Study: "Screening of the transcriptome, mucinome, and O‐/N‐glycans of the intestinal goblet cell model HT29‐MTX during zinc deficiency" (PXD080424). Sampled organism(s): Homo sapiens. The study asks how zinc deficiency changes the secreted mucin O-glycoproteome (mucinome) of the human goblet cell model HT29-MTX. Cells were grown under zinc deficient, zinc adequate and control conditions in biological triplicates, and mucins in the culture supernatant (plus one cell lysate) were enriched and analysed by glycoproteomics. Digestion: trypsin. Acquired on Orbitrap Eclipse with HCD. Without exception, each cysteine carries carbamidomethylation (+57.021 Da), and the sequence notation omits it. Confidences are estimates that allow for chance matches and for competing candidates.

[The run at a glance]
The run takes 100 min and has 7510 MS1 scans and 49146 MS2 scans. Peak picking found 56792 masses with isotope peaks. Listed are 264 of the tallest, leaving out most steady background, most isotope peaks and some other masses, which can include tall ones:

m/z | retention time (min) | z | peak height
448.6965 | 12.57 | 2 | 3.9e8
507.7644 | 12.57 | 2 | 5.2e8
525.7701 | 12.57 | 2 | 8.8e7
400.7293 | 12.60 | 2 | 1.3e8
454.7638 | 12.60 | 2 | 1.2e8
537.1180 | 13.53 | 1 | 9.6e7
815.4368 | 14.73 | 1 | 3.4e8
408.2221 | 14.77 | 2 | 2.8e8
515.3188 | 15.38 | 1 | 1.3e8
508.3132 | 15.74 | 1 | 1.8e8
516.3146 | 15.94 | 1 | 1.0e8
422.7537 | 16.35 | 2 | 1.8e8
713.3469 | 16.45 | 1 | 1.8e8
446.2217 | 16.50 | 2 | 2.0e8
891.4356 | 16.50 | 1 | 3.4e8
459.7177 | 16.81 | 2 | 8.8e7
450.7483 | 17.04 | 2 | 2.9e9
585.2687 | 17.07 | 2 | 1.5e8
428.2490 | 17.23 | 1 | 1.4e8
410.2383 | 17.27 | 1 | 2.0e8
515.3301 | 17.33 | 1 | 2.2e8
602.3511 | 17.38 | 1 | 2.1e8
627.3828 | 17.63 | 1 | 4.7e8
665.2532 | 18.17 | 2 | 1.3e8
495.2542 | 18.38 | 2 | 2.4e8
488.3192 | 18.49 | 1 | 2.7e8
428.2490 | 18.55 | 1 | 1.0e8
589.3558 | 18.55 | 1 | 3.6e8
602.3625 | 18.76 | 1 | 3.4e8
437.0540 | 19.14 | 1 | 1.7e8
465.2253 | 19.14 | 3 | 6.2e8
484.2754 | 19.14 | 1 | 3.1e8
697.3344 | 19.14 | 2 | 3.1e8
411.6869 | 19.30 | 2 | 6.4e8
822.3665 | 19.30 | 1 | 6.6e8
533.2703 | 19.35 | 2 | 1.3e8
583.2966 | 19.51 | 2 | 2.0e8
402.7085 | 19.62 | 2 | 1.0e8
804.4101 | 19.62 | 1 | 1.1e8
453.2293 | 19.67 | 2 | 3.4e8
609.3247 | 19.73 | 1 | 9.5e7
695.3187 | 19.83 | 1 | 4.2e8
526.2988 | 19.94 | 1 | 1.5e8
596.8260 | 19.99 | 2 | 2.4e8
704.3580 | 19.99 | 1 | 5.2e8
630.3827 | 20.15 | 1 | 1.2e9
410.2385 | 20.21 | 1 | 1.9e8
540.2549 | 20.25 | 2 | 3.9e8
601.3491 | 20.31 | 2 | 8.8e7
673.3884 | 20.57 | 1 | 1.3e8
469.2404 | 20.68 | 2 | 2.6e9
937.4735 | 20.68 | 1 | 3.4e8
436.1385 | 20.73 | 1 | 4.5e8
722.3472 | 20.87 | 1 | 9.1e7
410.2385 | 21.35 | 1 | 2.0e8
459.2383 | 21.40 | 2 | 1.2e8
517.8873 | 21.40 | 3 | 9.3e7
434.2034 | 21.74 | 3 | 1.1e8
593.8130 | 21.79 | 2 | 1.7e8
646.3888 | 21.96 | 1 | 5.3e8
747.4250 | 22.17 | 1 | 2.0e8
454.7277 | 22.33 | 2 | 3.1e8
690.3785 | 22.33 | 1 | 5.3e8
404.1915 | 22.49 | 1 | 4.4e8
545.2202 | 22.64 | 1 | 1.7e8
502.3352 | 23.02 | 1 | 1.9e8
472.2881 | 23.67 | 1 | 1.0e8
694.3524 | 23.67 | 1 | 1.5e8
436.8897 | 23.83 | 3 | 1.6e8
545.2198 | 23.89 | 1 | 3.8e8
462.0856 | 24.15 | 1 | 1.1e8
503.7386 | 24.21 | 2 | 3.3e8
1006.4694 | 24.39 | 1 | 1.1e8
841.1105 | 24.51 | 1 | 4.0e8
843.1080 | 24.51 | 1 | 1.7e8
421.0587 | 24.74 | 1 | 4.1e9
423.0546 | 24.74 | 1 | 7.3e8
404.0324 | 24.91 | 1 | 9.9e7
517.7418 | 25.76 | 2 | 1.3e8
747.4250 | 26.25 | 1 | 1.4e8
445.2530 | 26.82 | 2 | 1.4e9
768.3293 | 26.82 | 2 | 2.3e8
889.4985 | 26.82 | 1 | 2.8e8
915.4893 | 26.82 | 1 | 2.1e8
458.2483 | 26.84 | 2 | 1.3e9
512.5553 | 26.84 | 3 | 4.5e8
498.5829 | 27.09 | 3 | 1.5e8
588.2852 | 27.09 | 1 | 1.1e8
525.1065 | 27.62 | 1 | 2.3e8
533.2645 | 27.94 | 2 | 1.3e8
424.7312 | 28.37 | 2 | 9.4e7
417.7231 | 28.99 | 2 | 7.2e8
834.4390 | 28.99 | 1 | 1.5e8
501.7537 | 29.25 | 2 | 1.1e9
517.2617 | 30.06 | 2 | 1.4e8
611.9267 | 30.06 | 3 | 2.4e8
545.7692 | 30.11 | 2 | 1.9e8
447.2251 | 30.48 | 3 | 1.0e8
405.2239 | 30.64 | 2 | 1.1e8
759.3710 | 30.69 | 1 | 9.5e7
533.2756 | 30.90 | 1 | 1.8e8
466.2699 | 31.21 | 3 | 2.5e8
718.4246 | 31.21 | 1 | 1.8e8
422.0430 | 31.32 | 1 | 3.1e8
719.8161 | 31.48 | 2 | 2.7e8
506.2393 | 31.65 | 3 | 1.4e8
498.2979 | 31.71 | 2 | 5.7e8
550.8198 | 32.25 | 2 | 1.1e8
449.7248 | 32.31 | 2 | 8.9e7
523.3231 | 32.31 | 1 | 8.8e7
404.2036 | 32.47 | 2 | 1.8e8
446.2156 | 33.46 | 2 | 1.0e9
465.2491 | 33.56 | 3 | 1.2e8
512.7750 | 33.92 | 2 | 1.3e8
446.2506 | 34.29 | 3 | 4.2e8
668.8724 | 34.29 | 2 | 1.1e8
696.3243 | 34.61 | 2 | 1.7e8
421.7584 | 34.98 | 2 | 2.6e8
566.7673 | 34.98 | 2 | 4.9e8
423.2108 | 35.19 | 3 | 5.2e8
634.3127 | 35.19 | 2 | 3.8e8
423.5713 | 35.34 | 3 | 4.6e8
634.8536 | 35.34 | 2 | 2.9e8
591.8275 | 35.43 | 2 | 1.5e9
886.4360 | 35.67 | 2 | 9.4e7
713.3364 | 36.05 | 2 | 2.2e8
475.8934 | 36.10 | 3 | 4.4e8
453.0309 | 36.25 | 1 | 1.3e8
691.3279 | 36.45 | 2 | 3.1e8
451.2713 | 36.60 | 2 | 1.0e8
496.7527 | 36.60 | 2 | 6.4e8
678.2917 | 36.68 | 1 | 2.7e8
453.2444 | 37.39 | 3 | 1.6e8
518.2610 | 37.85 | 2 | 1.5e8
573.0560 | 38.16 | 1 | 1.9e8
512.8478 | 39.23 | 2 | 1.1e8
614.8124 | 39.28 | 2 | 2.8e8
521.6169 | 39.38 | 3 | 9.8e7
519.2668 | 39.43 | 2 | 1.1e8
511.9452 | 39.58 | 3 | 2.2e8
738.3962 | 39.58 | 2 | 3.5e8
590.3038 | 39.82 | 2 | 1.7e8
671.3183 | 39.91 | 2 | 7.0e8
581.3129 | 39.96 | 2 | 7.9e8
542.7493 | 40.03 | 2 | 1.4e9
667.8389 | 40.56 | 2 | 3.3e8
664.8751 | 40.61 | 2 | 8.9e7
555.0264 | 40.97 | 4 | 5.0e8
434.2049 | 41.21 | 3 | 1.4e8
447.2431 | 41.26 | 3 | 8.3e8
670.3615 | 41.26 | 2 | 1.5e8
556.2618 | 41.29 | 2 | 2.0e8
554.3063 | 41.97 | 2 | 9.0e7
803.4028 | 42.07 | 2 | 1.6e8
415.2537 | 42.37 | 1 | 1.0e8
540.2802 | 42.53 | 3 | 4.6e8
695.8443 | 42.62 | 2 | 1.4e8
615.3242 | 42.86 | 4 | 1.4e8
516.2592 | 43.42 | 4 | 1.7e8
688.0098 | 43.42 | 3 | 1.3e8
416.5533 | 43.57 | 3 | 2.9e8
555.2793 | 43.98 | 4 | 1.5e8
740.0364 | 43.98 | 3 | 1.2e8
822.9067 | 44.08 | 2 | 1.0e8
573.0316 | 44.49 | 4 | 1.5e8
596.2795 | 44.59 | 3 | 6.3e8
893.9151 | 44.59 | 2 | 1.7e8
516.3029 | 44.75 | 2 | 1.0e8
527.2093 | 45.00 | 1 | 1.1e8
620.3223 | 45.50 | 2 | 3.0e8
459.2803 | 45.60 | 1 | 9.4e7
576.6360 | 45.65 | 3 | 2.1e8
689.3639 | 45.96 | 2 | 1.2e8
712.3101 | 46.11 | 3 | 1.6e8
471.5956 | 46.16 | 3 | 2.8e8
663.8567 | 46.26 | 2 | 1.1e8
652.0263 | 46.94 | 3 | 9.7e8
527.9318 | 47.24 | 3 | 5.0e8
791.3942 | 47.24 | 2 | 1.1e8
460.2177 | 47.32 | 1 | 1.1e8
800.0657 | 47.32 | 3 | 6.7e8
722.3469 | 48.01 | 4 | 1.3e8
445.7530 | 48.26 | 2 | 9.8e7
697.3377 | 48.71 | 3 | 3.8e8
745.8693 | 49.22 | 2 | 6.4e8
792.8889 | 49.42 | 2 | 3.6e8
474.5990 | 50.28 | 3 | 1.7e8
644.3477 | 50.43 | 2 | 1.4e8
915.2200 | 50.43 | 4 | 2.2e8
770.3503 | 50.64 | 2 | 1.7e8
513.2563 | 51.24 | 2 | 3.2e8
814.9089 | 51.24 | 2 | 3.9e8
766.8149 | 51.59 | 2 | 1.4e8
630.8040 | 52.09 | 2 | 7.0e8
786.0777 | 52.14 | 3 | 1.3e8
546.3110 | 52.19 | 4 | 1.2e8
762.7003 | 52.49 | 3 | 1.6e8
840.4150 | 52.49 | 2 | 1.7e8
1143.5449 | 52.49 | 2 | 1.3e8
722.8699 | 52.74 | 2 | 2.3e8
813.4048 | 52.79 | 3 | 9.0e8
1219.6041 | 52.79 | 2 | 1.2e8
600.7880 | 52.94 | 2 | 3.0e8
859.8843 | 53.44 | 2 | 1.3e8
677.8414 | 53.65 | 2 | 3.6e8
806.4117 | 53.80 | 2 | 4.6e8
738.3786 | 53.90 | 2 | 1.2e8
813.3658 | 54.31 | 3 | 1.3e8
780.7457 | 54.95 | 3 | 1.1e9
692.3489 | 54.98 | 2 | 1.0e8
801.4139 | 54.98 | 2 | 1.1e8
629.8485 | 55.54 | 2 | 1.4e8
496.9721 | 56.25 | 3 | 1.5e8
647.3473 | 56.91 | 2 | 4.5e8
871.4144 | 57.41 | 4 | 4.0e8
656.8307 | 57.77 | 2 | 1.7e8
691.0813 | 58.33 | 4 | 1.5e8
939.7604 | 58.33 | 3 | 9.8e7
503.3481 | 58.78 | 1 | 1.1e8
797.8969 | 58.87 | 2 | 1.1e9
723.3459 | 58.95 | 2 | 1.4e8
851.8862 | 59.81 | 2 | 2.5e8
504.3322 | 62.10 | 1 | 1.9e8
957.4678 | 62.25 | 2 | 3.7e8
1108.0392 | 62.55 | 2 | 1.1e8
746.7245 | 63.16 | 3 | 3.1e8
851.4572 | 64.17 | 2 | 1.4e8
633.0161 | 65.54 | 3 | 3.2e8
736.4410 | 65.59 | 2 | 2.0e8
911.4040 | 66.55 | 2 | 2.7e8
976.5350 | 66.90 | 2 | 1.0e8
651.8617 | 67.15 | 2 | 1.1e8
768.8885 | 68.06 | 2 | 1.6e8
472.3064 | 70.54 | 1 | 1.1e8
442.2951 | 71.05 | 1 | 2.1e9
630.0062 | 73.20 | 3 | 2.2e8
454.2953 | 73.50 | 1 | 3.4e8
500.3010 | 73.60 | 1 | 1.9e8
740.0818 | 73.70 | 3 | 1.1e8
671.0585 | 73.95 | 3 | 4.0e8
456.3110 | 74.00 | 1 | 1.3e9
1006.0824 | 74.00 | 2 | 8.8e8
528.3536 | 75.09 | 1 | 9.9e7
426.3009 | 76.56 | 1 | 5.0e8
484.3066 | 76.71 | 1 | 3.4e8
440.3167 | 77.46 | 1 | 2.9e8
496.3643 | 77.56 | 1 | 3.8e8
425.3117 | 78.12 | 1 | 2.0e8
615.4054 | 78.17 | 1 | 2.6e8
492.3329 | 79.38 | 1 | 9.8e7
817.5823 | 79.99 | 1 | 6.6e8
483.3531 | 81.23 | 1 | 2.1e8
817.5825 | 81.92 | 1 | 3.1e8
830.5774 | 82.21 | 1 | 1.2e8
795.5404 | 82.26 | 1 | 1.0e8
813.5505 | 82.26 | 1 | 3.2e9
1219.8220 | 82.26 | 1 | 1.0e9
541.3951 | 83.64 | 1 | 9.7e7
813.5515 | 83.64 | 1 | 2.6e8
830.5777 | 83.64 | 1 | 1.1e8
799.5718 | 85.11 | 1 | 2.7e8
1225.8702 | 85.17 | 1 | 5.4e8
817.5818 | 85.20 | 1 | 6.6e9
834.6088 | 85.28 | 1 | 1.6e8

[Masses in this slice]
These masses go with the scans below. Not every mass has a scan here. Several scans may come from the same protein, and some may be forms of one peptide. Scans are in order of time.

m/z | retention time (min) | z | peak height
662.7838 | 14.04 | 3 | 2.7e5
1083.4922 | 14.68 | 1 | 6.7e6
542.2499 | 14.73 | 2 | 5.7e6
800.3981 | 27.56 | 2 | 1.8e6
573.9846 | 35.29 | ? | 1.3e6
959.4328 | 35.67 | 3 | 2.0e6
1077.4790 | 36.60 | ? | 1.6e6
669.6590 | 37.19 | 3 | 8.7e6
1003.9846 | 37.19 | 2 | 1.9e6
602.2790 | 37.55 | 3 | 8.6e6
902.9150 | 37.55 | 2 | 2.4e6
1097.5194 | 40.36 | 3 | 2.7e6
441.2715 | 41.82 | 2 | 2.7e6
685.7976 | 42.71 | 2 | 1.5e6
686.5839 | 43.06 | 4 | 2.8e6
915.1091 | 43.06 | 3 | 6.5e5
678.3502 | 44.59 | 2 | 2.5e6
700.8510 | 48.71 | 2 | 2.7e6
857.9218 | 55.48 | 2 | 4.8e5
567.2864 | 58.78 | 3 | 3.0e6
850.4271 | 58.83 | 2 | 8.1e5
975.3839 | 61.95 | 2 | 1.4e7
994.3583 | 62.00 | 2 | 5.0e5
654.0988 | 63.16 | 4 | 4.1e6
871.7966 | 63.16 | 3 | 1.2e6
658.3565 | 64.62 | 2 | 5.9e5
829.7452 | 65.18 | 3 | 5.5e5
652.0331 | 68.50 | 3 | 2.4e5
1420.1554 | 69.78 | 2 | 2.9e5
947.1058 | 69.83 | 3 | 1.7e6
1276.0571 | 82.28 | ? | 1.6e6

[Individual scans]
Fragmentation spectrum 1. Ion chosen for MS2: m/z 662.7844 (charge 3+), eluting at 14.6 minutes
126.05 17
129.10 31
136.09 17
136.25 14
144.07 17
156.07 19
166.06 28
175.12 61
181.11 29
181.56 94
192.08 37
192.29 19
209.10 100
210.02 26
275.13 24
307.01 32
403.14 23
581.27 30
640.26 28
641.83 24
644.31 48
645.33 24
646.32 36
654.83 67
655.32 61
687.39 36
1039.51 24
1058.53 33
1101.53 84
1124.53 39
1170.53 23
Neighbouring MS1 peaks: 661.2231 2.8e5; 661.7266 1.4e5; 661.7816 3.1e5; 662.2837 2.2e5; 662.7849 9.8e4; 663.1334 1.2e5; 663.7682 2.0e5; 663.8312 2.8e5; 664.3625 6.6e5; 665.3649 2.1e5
Annotated peaks: -
Matches: unassigned

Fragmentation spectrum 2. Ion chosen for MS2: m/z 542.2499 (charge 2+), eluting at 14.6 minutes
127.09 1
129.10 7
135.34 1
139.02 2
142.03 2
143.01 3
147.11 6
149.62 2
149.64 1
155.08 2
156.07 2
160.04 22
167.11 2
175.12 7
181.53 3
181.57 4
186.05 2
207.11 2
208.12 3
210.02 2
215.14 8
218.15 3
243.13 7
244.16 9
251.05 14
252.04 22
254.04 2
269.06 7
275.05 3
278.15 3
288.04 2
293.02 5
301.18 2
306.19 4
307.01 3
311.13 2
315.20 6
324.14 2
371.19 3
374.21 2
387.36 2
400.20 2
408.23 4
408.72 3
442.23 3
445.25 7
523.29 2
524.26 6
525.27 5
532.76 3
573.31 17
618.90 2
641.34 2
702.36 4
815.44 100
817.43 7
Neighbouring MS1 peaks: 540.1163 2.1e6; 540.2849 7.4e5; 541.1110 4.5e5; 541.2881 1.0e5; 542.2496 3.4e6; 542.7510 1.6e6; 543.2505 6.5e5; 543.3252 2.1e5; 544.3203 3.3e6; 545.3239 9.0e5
Annotated peaks: y1 = 175.12, y3 = 374.21, y4 = 445.25, y5 = 573.31, y6 = 702.36
Matches: {"M[+15.9949]FSEQAAQR": "90%"}
Protein: DNA polymerase delta subunit 2 (POLD2, P49005)

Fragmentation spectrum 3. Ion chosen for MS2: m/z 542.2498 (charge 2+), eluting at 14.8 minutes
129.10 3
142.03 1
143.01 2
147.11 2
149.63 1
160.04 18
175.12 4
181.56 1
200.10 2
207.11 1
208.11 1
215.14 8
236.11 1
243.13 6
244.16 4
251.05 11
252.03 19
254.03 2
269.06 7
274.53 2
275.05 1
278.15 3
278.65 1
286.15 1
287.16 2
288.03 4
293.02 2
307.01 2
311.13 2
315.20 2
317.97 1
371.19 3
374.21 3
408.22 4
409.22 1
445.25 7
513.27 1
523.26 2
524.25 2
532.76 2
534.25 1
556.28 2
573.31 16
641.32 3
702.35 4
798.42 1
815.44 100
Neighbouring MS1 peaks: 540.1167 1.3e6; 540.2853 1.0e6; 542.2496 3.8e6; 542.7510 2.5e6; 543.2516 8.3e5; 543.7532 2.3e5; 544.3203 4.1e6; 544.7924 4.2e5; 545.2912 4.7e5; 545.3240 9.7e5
Same precursor as scan 2 and at about the same time. Shared peaks include scan 2's y1, y3, y4, y5 and y6.
Annotated peaks: y1 = 175.12, y3 = 374.21, y4 = 445.25, y5 = 573.31, y5++ = 287.16, y6 = 702.35, y2-NH3 = 286.15, y5-NH3 = 556.28, y5-NH3++ = 278.65
Matches: {"M[+15.9949]FSEQAAQR": "99%"}
Protein: DNA polymerase delta subunit 2 (POLD2, P49005)

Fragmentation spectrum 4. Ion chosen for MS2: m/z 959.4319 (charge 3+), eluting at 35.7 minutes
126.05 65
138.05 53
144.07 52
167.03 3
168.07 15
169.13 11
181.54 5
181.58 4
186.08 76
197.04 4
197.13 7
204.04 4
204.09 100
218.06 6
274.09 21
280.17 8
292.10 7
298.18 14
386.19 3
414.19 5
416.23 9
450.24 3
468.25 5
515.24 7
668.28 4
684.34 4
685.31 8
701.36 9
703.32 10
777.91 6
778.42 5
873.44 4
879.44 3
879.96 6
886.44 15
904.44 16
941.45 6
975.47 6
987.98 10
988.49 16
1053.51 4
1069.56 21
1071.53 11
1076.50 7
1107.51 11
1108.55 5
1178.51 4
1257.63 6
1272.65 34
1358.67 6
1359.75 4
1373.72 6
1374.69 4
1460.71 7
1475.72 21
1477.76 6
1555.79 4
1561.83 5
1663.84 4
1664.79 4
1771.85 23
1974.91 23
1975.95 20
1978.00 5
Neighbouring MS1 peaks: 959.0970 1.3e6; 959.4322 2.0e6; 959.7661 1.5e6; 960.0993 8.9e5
Annotated peaks: -
Matches: unassigned

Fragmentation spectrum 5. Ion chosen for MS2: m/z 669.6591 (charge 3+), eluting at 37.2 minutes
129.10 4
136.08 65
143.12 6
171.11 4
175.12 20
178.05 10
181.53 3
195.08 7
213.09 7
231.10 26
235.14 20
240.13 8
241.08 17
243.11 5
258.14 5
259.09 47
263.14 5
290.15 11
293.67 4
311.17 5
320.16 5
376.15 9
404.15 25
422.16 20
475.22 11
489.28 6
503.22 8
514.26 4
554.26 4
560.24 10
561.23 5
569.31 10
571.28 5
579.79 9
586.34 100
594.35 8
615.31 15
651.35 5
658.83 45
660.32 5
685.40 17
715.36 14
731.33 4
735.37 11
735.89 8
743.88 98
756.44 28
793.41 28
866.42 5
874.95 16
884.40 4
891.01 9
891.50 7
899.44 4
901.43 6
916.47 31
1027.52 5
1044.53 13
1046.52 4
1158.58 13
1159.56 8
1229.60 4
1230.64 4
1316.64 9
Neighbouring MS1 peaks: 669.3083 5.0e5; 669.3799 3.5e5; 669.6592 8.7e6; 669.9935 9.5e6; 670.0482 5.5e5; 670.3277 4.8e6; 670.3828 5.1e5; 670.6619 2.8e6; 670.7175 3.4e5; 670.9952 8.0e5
Annotated peaks: y1 = 175.12, y2 = 290.15, y4 = 489.28, y5 = 586.34, y5++ = 293.67, y6 = 685.40, y7 = 756.44, y8 = 916.47, y9 = 1044.53, y10 = 1158.58, y10++ = 579.79, y11++ = 615.31, y12 = 1316.64, y12++ = 658.83, y13++ = 715.36, y14++ = 743.88, y15++ = 793.41, y16++ = 874.95, b2 = 259.09, b3 = 422.16, y5-NH3 = 569.31, y8-NH3 = 899.44, y9-NH3++ = 514.26, y10-NH3++ = 571.28, y14-NH3++ = 735.37, b2-H2O = 241.08, b3-H2O = 404.15, b4-H2O = 503.22, b5-H2O = 560.24, a2 = 231.10, int. GL-CO = 143.12, int. GL = 171.11, int. YV-CO = 235.14, int. GLS-H2O = 240.13, int. NQ = 243.11, int. GLS = 258.14, int. YV = 263.14, int. YVG = 320.16, imm Y = 136.08
Matches: {"EEYVGLSANQCAVPAKDR": "99%"}
Protein: Trefoil factor 3 (TFF3, Q07654)

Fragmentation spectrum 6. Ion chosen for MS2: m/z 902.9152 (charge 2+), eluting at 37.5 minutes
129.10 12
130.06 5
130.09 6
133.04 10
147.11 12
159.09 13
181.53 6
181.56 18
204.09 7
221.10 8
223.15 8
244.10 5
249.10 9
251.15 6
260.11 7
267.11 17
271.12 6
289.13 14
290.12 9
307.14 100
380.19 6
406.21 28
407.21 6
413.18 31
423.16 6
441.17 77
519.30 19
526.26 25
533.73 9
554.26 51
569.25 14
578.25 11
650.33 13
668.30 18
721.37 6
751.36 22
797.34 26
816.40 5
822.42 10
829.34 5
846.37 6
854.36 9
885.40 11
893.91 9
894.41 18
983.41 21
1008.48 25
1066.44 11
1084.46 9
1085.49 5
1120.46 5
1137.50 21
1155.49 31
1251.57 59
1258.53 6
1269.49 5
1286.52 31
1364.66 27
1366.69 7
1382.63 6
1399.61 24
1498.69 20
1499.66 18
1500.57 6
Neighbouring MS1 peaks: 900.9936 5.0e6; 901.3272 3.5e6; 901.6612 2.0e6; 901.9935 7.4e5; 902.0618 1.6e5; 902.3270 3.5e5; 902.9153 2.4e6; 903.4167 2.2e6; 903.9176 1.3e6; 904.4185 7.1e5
Annotated peaks: y1 = 147.11, y2 = 307.14, y3 = 406.21, y4 = 519.30, y5 = 650.33, y6 = 721.37, y7 = 822.42, y9 = 1008.48, y11 = 1251.57, y12 = 1364.66, y13++ = 751.36, b4 = 441.17, b5 = 554.26, b6 = 668.30, b7 = 797.34, b8 = 854.36, b9 = 983.41, b10 = 1084.46, b11 = 1155.49, b11++ = 578.25, b12 = 1286.52, b13 = 1399.61, b14 = 1498.69, y1-H2O = 129.10, y1-NH3 = 130.09, y2-H2O = 289.13, y2-NH3 = 290.12, b4-H2O = 423.16, b10-H2O = 1066.44, b10-H2O++ = 533.73, b11-H2O = 1137.50, b11-H2O++ = 569.25, b12-NH3 = 1269.49, a4 = 413.18, a5 = 526.26, a12 = 1258.53, parent-H2O++ = 893.91, parent-NH3++ = 894.41, int. HI-CO = 223.15, int. EH-H2O = 249.10, int. HI = 251.15, int. VC = 260.11, int. EH = 267.11, int. EHI = 380.19, imm C(cam) = 133.04
Matches: {"SSEHINEGETAMLVCK": "99%"}
Protein: Basigin (BSG, P35613)

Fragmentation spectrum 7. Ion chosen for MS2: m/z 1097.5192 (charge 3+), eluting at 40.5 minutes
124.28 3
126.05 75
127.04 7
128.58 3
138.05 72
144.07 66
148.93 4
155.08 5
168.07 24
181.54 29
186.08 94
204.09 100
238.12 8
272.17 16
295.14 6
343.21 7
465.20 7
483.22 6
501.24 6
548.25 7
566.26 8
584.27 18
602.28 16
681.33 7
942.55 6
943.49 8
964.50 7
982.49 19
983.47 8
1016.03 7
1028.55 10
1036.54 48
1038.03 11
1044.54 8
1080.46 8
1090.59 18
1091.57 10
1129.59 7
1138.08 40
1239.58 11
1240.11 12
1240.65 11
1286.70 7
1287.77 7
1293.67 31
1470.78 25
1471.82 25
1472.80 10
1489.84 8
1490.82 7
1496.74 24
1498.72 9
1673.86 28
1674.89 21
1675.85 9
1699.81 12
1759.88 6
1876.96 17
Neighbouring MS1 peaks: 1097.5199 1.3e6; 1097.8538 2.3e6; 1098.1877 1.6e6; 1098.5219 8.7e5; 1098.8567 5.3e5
Annotated peaks: -
Matches: no reliable match

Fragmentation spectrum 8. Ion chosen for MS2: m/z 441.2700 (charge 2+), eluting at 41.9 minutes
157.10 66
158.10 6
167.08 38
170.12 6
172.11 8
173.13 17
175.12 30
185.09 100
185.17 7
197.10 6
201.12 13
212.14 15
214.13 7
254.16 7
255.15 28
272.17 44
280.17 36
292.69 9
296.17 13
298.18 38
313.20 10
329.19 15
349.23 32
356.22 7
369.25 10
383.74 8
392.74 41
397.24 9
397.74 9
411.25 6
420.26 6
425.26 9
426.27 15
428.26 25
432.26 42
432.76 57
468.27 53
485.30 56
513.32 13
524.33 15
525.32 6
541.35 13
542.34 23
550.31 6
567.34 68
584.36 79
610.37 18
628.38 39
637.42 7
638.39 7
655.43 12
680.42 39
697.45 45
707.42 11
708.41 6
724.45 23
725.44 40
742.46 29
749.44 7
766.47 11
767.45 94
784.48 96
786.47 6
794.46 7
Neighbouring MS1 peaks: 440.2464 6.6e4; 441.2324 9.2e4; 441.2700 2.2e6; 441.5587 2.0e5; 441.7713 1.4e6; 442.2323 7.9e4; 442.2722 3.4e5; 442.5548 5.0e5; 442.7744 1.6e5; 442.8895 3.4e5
Annotated peaks: y1 = 175.12, y4 = 432.26, y6 = 628.38, y7 = 725.44, b2 = 254.16, b7 = 707.42, y5-H2O = 513.32, y6-H2O = 610.37, y7-NH3 = 708.41, parent-NH3++ = 432.76
Matches: {"RPPVSGLR": "95%"}
Protein: Adenomatous polyposis coli protein 2 (APC2, O95996)

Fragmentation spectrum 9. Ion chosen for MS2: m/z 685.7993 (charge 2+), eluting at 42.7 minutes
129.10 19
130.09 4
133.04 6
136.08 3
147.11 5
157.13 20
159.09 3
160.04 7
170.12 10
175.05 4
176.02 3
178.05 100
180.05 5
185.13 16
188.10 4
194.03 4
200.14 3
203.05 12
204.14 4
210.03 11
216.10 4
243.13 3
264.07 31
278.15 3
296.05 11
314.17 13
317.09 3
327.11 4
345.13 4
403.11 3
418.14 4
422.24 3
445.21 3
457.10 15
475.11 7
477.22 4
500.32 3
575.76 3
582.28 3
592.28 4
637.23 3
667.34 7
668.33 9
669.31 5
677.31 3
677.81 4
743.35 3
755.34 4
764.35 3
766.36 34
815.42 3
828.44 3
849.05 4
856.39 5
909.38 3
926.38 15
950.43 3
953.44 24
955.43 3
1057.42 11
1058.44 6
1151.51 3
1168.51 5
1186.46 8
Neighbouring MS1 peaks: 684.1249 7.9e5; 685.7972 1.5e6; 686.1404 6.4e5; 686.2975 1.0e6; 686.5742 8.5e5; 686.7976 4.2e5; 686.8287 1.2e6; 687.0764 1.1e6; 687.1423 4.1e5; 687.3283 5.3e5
Annotated peaks: y1 = 147.11, y3 = 422.24, y4 = 582.28, y5 = 669.31, y6 = 766.36, y7 = 926.38, y8 = 1057.42, y9 = 1186.46, b2 = 185.13, b3 = 314.17, b4 = 445.21, y1-H2O = 129.10, y1-NH3 = 130.09, y7-NH3 = 909.38, a2 = 157.13, imm C(cam) = 133.04
Matches: {"ALEMCPSCFQK": "99%"}
Protein: Tetratricopeptide repeat protein 1 (TTC1, Q99614)

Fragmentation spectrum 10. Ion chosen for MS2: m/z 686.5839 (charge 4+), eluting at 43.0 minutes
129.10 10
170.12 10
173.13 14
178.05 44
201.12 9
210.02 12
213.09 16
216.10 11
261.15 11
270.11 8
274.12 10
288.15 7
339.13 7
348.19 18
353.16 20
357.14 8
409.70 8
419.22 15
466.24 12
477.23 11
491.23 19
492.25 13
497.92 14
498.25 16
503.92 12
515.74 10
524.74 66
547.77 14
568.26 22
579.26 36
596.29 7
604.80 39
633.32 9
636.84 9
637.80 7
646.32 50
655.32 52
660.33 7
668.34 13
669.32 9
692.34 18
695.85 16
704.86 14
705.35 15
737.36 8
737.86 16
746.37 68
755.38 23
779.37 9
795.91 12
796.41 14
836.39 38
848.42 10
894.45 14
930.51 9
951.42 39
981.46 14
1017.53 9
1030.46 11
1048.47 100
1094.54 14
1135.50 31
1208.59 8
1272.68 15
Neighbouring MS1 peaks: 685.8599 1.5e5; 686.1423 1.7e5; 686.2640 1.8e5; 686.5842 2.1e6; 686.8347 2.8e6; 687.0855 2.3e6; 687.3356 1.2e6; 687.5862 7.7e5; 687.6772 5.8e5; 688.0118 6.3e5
Annotated peaks: y3 = 261.15, y4 = 348.19, y5 = 419.22, y6 = 579.26, y7 = 692.34, y8 = 779.37, y9 = 836.39, y10 = 951.42, y11 = 1048.47, y11++ = 524.74, y12 = 1135.50, y12++ = 568.26, b2 = 216.10, b3 = 353.16, b4 = 466.24, b6 = 660.33, b8++ = 409.70, b9 = 981.46, b9++ = 491.23, b10 = 1094.54, b10++ = 547.77, b11 = 1208.59, b11++ = 604.80, b12++ = 655.32, b13++ = 704.86, b14++ = 755.38, b14+++ = 503.92, b16++ = 848.42, y1-H2O = 129.10, y11-H2O = 1030.46, y11-H2O++ = 515.74, b12-H2O++ = 646.32, b13-H2O++ = 695.85, b14-H2O++ = 746.37, b15-H2O++ = 795.91, int. TV-CO = 173.13, int. TV = 201.12, int. PD = 213.09, int. PDG = 270.11, int. LC = 274.12, int. TVS = 288.15, int. SPDG = 357.14, int. YLNT = 492.25, b13++ isotope = 705.35, b15-H2O++ isotope = 796.41
Matches: {"TNHIGHTGYLNTVTVSPDGSLCASGGK": "99%"}
Protein: Small ribosomal subunit protein RACK1 (RACK1, P63244)

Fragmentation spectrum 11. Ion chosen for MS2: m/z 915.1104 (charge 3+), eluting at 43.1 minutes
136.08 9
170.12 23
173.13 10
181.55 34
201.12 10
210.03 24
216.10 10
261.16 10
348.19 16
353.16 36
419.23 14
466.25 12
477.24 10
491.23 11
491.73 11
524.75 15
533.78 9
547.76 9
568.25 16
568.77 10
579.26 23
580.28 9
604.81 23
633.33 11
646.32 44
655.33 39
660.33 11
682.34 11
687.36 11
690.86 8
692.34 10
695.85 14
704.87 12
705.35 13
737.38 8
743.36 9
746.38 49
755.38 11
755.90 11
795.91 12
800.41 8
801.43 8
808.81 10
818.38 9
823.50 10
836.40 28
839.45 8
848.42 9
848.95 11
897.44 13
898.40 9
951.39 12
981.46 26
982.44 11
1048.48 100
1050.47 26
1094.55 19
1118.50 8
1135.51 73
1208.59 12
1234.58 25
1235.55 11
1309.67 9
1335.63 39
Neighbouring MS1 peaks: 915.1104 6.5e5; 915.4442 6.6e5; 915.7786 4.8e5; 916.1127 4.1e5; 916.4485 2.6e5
The same neutral mass as scan 10, in a different charge state and at about the same time. Shared peaks include scan 10's y5, y6, y7, y9, y11, y11++, y12 and y12++.
Annotated peaks: y3 = 261.16, y4 = 348.19, y5 = 419.23, y6 = 579.26, y7 = 692.34, y9 = 836.40, y11 = 1048.48, y11++ = 524.75, y12 = 1135.51, y12++ = 568.25, y13 = 1234.58, y14 = 1335.63, b2 = 216.10, b3 = 353.16, b4 = 466.25, b6 = 660.33, b8 = 818.38, b9 = 981.46, b9++ = 491.23, b10 = 1094.55, b10++ = 547.76, b11 = 1208.59, b11++ = 604.81, b12++ = 655.33, b13++ = 704.87, b14++ = 755.38, b16++ = 848.42, y12-NH3 = 1118.50, b7-H2O = 743.36, b12-H2O++ = 646.32, b13-H2O++ = 695.85, b14-H2O++ = 746.38, b15-H2O++ = 795.91, int. TV-CO = 173.13, int. TV = 201.12, imm Y = 136.08, b9++ isotope = 491.73
Matches: {"TNHIGHTGYLNTVTVSPDGSLCASGGK": "99%"}
Protein: Small ribosomal subunit protein RACK1 (RACK1, P63244)

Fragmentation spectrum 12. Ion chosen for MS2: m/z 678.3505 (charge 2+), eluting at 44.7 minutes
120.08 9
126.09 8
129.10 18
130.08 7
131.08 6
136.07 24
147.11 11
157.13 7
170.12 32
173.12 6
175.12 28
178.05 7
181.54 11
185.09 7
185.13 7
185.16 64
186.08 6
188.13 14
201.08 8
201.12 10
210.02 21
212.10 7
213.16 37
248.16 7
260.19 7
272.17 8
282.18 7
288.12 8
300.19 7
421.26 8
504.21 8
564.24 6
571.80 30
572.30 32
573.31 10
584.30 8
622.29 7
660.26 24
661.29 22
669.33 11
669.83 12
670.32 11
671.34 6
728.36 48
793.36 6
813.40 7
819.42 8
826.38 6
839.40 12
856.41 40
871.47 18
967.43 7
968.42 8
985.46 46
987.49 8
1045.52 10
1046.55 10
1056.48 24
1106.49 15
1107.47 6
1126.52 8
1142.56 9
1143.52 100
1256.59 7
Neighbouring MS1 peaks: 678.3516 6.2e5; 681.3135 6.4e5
Annotated peaks: y1 = 175.12, y5 = 671.34, y6 = 728.36, y7 = 856.41, y8 = 985.46, y10 = 1143.52, b2 = 213.16, b3 = 300.19, y7-NH3 = 839.40, a2 = 185.16, parent-NH3++ = 669.83, int. SAE = 288.12, imm F = 120.08, imm Y = 136.07
Matches: {"VLSAEQGSYFVR": "99%"}
Protein: Perilipin-4 (PLIN4, Q96Q06)

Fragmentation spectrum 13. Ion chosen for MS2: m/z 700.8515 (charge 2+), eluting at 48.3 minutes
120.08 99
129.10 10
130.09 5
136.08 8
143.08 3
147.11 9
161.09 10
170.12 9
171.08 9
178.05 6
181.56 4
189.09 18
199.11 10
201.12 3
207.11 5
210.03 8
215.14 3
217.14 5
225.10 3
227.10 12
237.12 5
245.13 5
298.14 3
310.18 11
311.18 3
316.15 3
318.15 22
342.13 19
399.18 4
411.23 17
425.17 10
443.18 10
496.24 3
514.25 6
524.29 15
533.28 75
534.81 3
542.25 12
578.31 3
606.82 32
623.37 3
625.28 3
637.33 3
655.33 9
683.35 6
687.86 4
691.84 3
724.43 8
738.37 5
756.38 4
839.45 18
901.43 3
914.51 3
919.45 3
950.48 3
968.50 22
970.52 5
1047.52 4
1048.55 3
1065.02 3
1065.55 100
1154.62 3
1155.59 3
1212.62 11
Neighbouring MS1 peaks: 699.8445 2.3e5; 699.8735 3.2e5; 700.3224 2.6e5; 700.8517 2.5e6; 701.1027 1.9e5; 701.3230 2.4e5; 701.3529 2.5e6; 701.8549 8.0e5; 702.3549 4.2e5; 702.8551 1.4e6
Annotated peaks: y1 = 147.11, y2 = 310.18, y3 = 411.23, y5 = 623.37, y6 = 724.43, y7 = 839.45, y8 = 968.50, y9 = 1065.55, y9++ = 533.28, y10 = 1212.62, y10++ = 606.82, b2 = 189.09, y1-H2O = 129.10, y1-NH3 = 130.09, y8-H2O = 950.48, b2-H2O = 171.08, b3-H2O = 318.15, a2 = 161.09, parent-H2O++ = 691.84, int. PE-CO = 199.11, int. TV = 201.12, int. IT = 215.14, int. PE = 227.10, int. FP = 245.13, int. DTV-H2O = 298.14, int. DTV = 316.15, int. PED = 342.13, int. PEDT = 443.18, int. PEDTV = 542.25, int. PEDTVI = 655.33, imm F = 120.08, imm Y = 136.08
Matches: {"TSFPEDTVITYK": "99%"}
Protein: Complement decay-accelerating factor (CD55, P08174)

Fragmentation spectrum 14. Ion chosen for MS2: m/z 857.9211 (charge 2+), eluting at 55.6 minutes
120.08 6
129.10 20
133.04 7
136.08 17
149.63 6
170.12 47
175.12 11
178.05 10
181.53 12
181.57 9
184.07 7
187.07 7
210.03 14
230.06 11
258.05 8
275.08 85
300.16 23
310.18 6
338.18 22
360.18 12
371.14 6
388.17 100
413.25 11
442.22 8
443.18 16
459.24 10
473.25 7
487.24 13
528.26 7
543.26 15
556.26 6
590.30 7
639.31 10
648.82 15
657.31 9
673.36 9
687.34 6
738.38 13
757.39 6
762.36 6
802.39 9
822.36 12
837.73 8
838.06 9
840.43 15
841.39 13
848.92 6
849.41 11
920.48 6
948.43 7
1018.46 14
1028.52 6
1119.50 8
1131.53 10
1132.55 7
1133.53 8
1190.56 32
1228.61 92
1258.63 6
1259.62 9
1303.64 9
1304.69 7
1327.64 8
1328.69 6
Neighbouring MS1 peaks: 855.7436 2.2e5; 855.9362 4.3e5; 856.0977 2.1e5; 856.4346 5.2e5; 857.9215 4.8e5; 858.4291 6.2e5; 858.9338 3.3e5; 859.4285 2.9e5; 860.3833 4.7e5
Annotated peaks: y2 = 310.18, y3 = 473.25, y5 = 673.36, y10 = 1228.61, b2 = 275.08, b3 = 388.17, b4 = 487.24, y1-H2O = 129.10, b2-NH3 = 258.05, b3-NH3 = 371.14, a1 = 133.04, a3 = 360.18, parent-H2O++ = 848.92, parent-NH3++ = 849.41, int. PTDE = 443.18, imm Y = 136.08
Matches: {"CNLVPTDEITVYYK": "90%"}
Protein: Isoleucine--tRNA ligase, cytoplasmic (IARS1, P41252)

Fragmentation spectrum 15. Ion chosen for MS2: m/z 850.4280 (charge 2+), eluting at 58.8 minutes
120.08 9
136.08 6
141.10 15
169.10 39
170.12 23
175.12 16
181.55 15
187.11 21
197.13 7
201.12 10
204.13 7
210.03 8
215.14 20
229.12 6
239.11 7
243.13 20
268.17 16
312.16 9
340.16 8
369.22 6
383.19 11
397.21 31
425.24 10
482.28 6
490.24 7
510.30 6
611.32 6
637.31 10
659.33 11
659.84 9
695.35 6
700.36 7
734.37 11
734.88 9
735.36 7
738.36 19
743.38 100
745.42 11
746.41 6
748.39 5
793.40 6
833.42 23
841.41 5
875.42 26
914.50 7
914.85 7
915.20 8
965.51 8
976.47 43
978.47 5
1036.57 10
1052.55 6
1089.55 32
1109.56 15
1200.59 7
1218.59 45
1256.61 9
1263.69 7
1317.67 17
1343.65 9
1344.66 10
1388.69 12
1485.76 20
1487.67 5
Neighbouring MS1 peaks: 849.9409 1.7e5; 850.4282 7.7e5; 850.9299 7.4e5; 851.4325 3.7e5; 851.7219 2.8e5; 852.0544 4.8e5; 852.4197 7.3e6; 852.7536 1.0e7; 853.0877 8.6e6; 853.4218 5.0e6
Annotated peaks: y1 = 175.12, y3 = 490.24, y4 = 637.31, y5 = 738.36, y6 = 875.42, y7 = 976.47, y8 = 1089.55, y9 = 1218.59, y10 = 1317.67, y10++ = 659.33, y11 = 1388.69, y12 = 1485.76, y12++ = 743.38, b3 = 312.16, b4 = 383.19, y9-H2O = 1200.59, y12-H2O++ = 734.37, a2 = 187.11, parent-H2O++ = 841.41, int. PA-CO = 141.10, int. PA = 169.10, int. VP = 197.13, int. VE-CO = 201.12, int. IT = 215.14, int. VE = 229.12, int. TH = 239.11, int. EI = 243.13, int. VPA = 268.17, int. PAVE = 397.21, int. PAVEI = 510.30, imm F = 120.08
Matches: {"DVPAVEITHTFWER": "99%"}
Protein: Amine oxidase [flavin-containing] A (MAOA, P21397)

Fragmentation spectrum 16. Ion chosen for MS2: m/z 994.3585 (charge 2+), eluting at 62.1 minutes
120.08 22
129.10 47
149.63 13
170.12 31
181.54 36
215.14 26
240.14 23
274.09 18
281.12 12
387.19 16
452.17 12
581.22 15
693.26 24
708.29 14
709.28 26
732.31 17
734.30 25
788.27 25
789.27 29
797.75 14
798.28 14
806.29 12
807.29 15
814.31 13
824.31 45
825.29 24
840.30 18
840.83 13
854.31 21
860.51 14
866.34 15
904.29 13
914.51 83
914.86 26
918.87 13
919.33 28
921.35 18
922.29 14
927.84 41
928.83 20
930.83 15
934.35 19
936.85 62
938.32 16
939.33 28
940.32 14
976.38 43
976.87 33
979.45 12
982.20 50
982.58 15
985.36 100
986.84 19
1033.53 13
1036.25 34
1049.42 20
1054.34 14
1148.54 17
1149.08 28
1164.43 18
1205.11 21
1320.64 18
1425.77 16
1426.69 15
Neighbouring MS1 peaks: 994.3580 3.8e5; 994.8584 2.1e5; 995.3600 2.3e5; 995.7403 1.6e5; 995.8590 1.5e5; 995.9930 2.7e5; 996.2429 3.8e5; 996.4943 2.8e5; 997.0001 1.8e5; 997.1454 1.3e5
Annotated peaks: -
Matches: unassigned

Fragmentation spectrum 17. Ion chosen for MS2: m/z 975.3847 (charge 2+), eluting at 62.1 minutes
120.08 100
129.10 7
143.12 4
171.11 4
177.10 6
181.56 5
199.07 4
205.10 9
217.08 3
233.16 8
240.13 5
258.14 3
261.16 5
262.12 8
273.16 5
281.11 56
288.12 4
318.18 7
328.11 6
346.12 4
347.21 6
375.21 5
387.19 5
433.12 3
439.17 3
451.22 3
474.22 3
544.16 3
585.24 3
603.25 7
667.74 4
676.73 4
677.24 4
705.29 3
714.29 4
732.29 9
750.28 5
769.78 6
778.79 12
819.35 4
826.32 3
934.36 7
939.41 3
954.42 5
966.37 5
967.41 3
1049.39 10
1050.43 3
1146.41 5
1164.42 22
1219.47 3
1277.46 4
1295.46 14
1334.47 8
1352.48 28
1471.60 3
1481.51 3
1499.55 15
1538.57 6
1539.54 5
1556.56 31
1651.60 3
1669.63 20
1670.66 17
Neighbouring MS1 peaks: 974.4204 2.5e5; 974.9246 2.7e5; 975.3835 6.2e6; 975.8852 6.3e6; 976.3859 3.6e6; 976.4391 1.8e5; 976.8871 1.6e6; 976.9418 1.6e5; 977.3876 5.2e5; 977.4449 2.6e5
Annotated peaks: y2 = 281.11, y4 = 451.22, b2 = 258.14, b3 = 387.19, b4 = 474.22, b5 = 603.25, b6 = 732.29, b7 = 819.35, b8 = 934.36, b9 = 1049.39, b10 = 1164.42, b11 = 1295.46, b12 = 1352.48, b12++ = 676.73, b13 = 1499.55, b13++ = 750.28, b14 = 1556.56, b14++ = 778.79, b15 = 1669.63, b2-H2O = 240.13, b5-H2O = 585.24, b6-H2O = 714.29, b10-H2O = 1146.41, b11-H2O = 1277.46, b12-H2O = 1334.47, b12-H2O++ = 667.74, b14-H2O = 1538.57, b14-NH3 = 1539.54, b14-H2O++ = 769.78, b15-H2O++ = 826.32, parent-H2O++ = 966.37, int. GL-CO = 143.12, int. GL = 171.11, int. GF-CO = 177.10, int. ES-H2O = 199.07, int. GF = 205.10, int. ES = 217.08, int. LF-CO = 233.16, int. LF = 261.16, int. GFG = 262.12, int. FGL = 318.18, int. SDDD = 433.12, imm F = 120.08
Matches: {"KEESEESDDDMGFGLFD": "99%"}
Protein: Large ribosomal subunit protein P2 (RPLP2, P05387) (or a close relative)

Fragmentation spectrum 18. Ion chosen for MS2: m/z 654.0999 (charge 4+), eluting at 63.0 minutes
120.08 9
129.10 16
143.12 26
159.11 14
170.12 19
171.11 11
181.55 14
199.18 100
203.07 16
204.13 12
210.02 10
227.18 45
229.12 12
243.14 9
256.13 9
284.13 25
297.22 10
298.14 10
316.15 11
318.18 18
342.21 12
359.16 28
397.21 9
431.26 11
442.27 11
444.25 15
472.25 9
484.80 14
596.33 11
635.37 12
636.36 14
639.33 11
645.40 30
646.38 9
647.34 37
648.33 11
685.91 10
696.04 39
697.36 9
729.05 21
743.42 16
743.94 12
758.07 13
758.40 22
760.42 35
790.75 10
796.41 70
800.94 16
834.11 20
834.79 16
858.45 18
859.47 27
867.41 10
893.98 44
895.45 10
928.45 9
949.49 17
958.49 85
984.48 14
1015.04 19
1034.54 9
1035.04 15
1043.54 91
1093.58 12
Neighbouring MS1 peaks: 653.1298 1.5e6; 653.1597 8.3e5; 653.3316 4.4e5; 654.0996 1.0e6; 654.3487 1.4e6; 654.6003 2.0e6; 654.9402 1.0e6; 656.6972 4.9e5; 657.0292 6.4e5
Annotated peaks: y2 = 204.13, y3 = 318.18, y4 = 431.26, y6 = 647.34, y7 = 760.42, y12++ = 685.91, y13++ = 743.42, y14++ = 800.94, y15++ = 858.45, y16++ = 893.98, y17++ = 958.49, y17+++ = 639.33, y18++ = 1015.04, y19++ = 1043.54, y19+++ = 696.04, y20+++ = 729.05, y21+++ = 758.07, y22+++ = 796.41, y23+++ = 834.11, b2 = 227.18, b3 = 342.21, y1-H2O = 129.10, y17-H2O++ = 949.49, y19-H2O++ = 1034.54, y19-NH3++ = 1035.04, a2 = 199.18, int. GI-CO = 143.12, int. GI = 171.11, int. DS = 203.07, int. LD = 229.12, int. LDS-H2O = 298.14, int. LDS = 316.15, int. DSVG = 359.16, y21+++ isotope = 758.40
Matches: {"ILDSVGIEADDDRLNKVISELNGK": "99%"}
Protein: Large ribosomal subunit protein P2 (RPLP2, P05387)

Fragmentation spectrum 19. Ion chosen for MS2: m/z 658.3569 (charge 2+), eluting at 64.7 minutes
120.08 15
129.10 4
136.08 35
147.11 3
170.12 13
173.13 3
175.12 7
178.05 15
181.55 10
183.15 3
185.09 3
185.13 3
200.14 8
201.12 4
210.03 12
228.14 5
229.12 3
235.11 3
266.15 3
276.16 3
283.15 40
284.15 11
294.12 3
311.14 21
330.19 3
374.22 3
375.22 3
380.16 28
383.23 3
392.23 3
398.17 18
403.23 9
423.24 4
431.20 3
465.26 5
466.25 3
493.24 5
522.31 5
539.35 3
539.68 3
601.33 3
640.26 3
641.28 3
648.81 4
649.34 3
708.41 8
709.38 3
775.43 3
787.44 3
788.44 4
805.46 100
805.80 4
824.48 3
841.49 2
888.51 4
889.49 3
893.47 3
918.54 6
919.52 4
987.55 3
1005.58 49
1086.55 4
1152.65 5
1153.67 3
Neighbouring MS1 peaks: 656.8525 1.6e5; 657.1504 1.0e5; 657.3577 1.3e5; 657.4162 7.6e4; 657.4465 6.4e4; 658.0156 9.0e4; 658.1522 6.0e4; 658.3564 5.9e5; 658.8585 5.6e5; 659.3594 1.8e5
Annotated peaks: y1 = 175.12, y2 = 276.16, y3 = 423.24, y4 = 522.31, y6 = 708.41, y7 = 805.46, y7++ = 403.23, y8 = 918.54, y9 = 1005.58, y10 = 1152.65, b2 = 311.14, b3 = 398.17, b8 = 893.47, y7-H2O = 787.44, y7-NH3 = 788.44, y9-H2O = 987.55, b3-H2O = 380.16, b4-H2O = 493.24, a2 = 283.15, parent-H2O++ = 649.34, int. SL-CO = 173.13, int. PS = 185.09, int. SL = 201.12, int. PSVV = 383.23, imm F = 120.08, imm Y = 136.08
Matches: {"YFSLPSVVFTR": "99%"}
Protein: UDP-glucuronosyltransferase 1A10 (UGT1A10, Q9HAW8)

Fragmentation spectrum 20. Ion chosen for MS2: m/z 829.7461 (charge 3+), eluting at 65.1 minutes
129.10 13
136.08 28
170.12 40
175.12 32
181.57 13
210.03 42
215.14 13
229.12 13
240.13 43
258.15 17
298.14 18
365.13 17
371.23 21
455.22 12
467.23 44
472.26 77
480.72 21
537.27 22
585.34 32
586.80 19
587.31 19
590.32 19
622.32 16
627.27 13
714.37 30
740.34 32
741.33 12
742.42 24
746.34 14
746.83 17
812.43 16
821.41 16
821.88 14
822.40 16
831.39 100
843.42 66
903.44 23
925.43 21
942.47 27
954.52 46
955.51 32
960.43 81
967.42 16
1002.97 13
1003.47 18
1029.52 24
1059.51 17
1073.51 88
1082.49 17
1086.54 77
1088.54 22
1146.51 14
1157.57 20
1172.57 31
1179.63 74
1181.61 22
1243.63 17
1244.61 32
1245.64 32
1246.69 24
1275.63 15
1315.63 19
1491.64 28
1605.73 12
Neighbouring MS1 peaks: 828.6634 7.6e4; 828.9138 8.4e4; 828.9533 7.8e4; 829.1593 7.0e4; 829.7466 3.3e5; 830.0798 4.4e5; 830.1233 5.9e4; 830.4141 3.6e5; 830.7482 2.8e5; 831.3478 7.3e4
Annotated peaks: y1 = 175.12, y4 = 472.26, y5 = 585.34, y6 = 714.37, y7 = 843.42, y8 = 942.47, y9 = 1029.52, y10 = 1086.54, y11 = 1157.57, y12 = 1244.61, y13 = 1315.63, b5 = 627.27, b6 = 740.34, b8 = 960.43, b8++ = 480.72, b9 = 1073.51, b9++ = 537.27, b10 = 1172.57, b10++ = 586.80, b11 = 1243.63, b11++ = 622.32, y4-NH3 = 455.22, int. VE = 229.12, int. VAS-H2O = 240.13, int. VAS = 258.15, int. PAE = 298.14, int. IVAS = 371.23, imm Y = 136.08
Matches: {"HSLCELYGIVASAGSVEELPAER": "99%"}
Protein: Perilipin-4 (PLIN4, Q96Q06)

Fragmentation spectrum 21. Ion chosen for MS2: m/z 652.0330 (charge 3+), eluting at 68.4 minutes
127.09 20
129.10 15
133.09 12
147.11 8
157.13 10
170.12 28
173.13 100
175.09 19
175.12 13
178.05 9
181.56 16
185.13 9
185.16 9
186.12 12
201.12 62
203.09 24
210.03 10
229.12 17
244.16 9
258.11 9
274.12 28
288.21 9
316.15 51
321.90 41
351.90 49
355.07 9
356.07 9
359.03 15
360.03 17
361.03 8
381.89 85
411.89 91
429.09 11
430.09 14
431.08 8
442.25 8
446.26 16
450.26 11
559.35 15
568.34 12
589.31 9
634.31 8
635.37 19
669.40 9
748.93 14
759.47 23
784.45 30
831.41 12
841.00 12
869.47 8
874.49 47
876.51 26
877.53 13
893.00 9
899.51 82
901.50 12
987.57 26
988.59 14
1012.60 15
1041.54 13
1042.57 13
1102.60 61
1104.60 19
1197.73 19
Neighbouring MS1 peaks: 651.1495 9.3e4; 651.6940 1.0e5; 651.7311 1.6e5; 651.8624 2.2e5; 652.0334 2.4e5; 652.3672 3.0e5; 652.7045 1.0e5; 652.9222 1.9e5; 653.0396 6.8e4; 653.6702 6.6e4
Annotated peaks: y1 = 175.12, y7 = 899.51, y7++ = 450.26, y8 = 1012.60, y10 = 1197.73, y13++ = 748.93, y14++ = 784.45, y15++ = 841.00, y16++ = 876.51, b2 = 203.09, b3 = 274.12, a2 = 175.09, int. ADA = 258.11
Matches: {"AMAIADALGKIPQTVLWR": "90%"}
Protein: UDP-glucuronosyltransferase 1A10 (UGT1A10, Q9HAW8) (or a close relative)
Likely also present: SLDLDSIIAEVK, charge 2, m/z 651.86; its peaks: y1 = 147.11, b2 = 201.12, b3 = 316.15, y4 = 446.26, y5 = 559.35, y7 = 759.47, y8 = 874.49, y10 = 1102.60

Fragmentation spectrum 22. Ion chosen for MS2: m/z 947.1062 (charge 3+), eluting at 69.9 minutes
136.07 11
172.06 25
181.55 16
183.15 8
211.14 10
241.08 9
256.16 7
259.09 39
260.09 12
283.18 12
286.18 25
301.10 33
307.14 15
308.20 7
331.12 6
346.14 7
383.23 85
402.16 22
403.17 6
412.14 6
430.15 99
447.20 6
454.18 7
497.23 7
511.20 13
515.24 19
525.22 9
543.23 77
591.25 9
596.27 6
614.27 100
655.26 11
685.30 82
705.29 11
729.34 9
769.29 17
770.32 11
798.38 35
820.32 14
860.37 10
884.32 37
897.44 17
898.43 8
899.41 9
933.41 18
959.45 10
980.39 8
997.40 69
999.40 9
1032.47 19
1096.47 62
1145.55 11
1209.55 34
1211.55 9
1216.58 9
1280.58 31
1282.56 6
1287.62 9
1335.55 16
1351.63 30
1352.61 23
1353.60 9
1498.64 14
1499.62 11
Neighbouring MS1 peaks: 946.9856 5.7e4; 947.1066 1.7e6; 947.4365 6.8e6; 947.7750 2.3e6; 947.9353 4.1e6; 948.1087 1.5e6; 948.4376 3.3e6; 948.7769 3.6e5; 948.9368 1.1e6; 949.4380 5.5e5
Annotated peaks: y2 = 307.14, y3 = 454.18, y4 = 511.20, y6 = 655.26, y7 = 769.29, y8 = 884.32, y9 = 997.40, y10 = 1096.47, y11 = 1209.55, y15++ = 798.38, y6-CH4SO = 591.25, y7-CH4SO = 705.29, y8-CH4SO = 820.32, y9-CH4SO = 933.41, y9-NH3 = 980.39, y10-CH4SO = 1032.47, y11-CH4SO = 1145.55, y11-H2O++ = 596.27
Matches: {"ALQLNELTMDDDTAVLVIDNGSGM[+15.9949]CK": "90%"}
Protein: POTE ankyrin domain family member E (POTEE, Q6S8J3) (or a close relative)

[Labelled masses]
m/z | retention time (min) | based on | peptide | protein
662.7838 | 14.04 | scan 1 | no label | -
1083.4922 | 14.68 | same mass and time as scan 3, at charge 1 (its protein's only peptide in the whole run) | M[+15.9949]FSEQAAQR | POLD2 (rests on one peptide)
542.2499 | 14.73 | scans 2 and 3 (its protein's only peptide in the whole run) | M[+15.9949]FSEQAAQR | POLD2 (rests on one peptide)
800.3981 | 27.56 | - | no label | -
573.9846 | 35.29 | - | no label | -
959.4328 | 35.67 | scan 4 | no label | -
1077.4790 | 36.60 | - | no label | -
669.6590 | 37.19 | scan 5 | EEYVGLSANQCAVPAKDR | TFF3
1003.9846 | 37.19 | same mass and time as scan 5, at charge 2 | EEYVGLSANQCAVPAKDR | TFF3
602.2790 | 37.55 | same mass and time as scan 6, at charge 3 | SSEHINEGETAMLVCK | BSG
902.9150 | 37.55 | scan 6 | SSEHINEGETAMLVCK | BSG
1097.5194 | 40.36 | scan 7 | no label | -
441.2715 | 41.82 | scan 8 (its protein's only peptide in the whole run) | RPPVSGLR | APC2 (rests on one peptide)
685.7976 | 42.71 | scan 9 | ALEMCPSCFQK | TTC1
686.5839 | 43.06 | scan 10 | TNHIGHTGYLNTVTVSPDGSLCASGGK | RACK1
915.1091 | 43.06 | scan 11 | TNHIGHTGYLNTVTVSPDGSLCASGGK | RACK1
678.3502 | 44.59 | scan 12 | VLSAEQGSYFVR | PLIN4
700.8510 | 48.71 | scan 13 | TSFPEDTVITYK | CD55
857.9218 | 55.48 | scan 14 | CNLVPTDEITVYYK | IARS1
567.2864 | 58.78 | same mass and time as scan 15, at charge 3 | DVPAVEITHTFWER | MAOA
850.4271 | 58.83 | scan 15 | DVPAVEITHTFWER | MAOA
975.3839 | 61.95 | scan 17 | KEESEESDDDMGFGLFD | RPLP2 (or a close relative)
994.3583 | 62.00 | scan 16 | no label | -
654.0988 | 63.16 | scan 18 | ILDSVGIEADDDRLNKVISELNGK | RPLP2
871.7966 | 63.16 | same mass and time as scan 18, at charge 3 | ILDSVGIEADDDRLNKVISELNGK | RPLP2
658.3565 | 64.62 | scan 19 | YFSLPSVVFTR | UGT1A10
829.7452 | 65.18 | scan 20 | HSLCELYGIVASAGSVEELPAER | PLIN4
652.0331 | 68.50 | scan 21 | AMAIADALGKIPQTVLWR | UGT1A10 (or a close relative)
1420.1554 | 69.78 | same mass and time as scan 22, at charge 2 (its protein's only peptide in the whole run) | ALQLNELTMDDDTAVLVIDNGSGM[+15.9949]CK | POTEE (or a close relative) (rests on one peptide)
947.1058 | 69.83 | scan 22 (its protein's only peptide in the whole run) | ALQLNELTMDDDTAVLVIDNGSGM[+15.9949]CK | POTEE (or a close relative) (rests on one peptide)
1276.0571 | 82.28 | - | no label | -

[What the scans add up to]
- Scans 12 and 20: 2 peptides of Perilipin-4 (PLIN4, Q96Q06). These scans cover residues 1183-1194 and 1307-1329 of its 1371 residues.
- Scans 17 and 18: 2 peptides of Large ribosomal subunit protein P2 (RPLP2, P05387). These scans cover residues 26-49 and 99-115 of its 115 residues. 1 of the peptides could also come from a close relative.
- Scans 19 and 21: 2 peptides of UDP-glucuronosyltransferase 1A10 (UGT1A10, Q9HAW8). These scans cover residues 160-170 and 316-333 of its 530 residues. 1 of the peptides could also come from a close relative.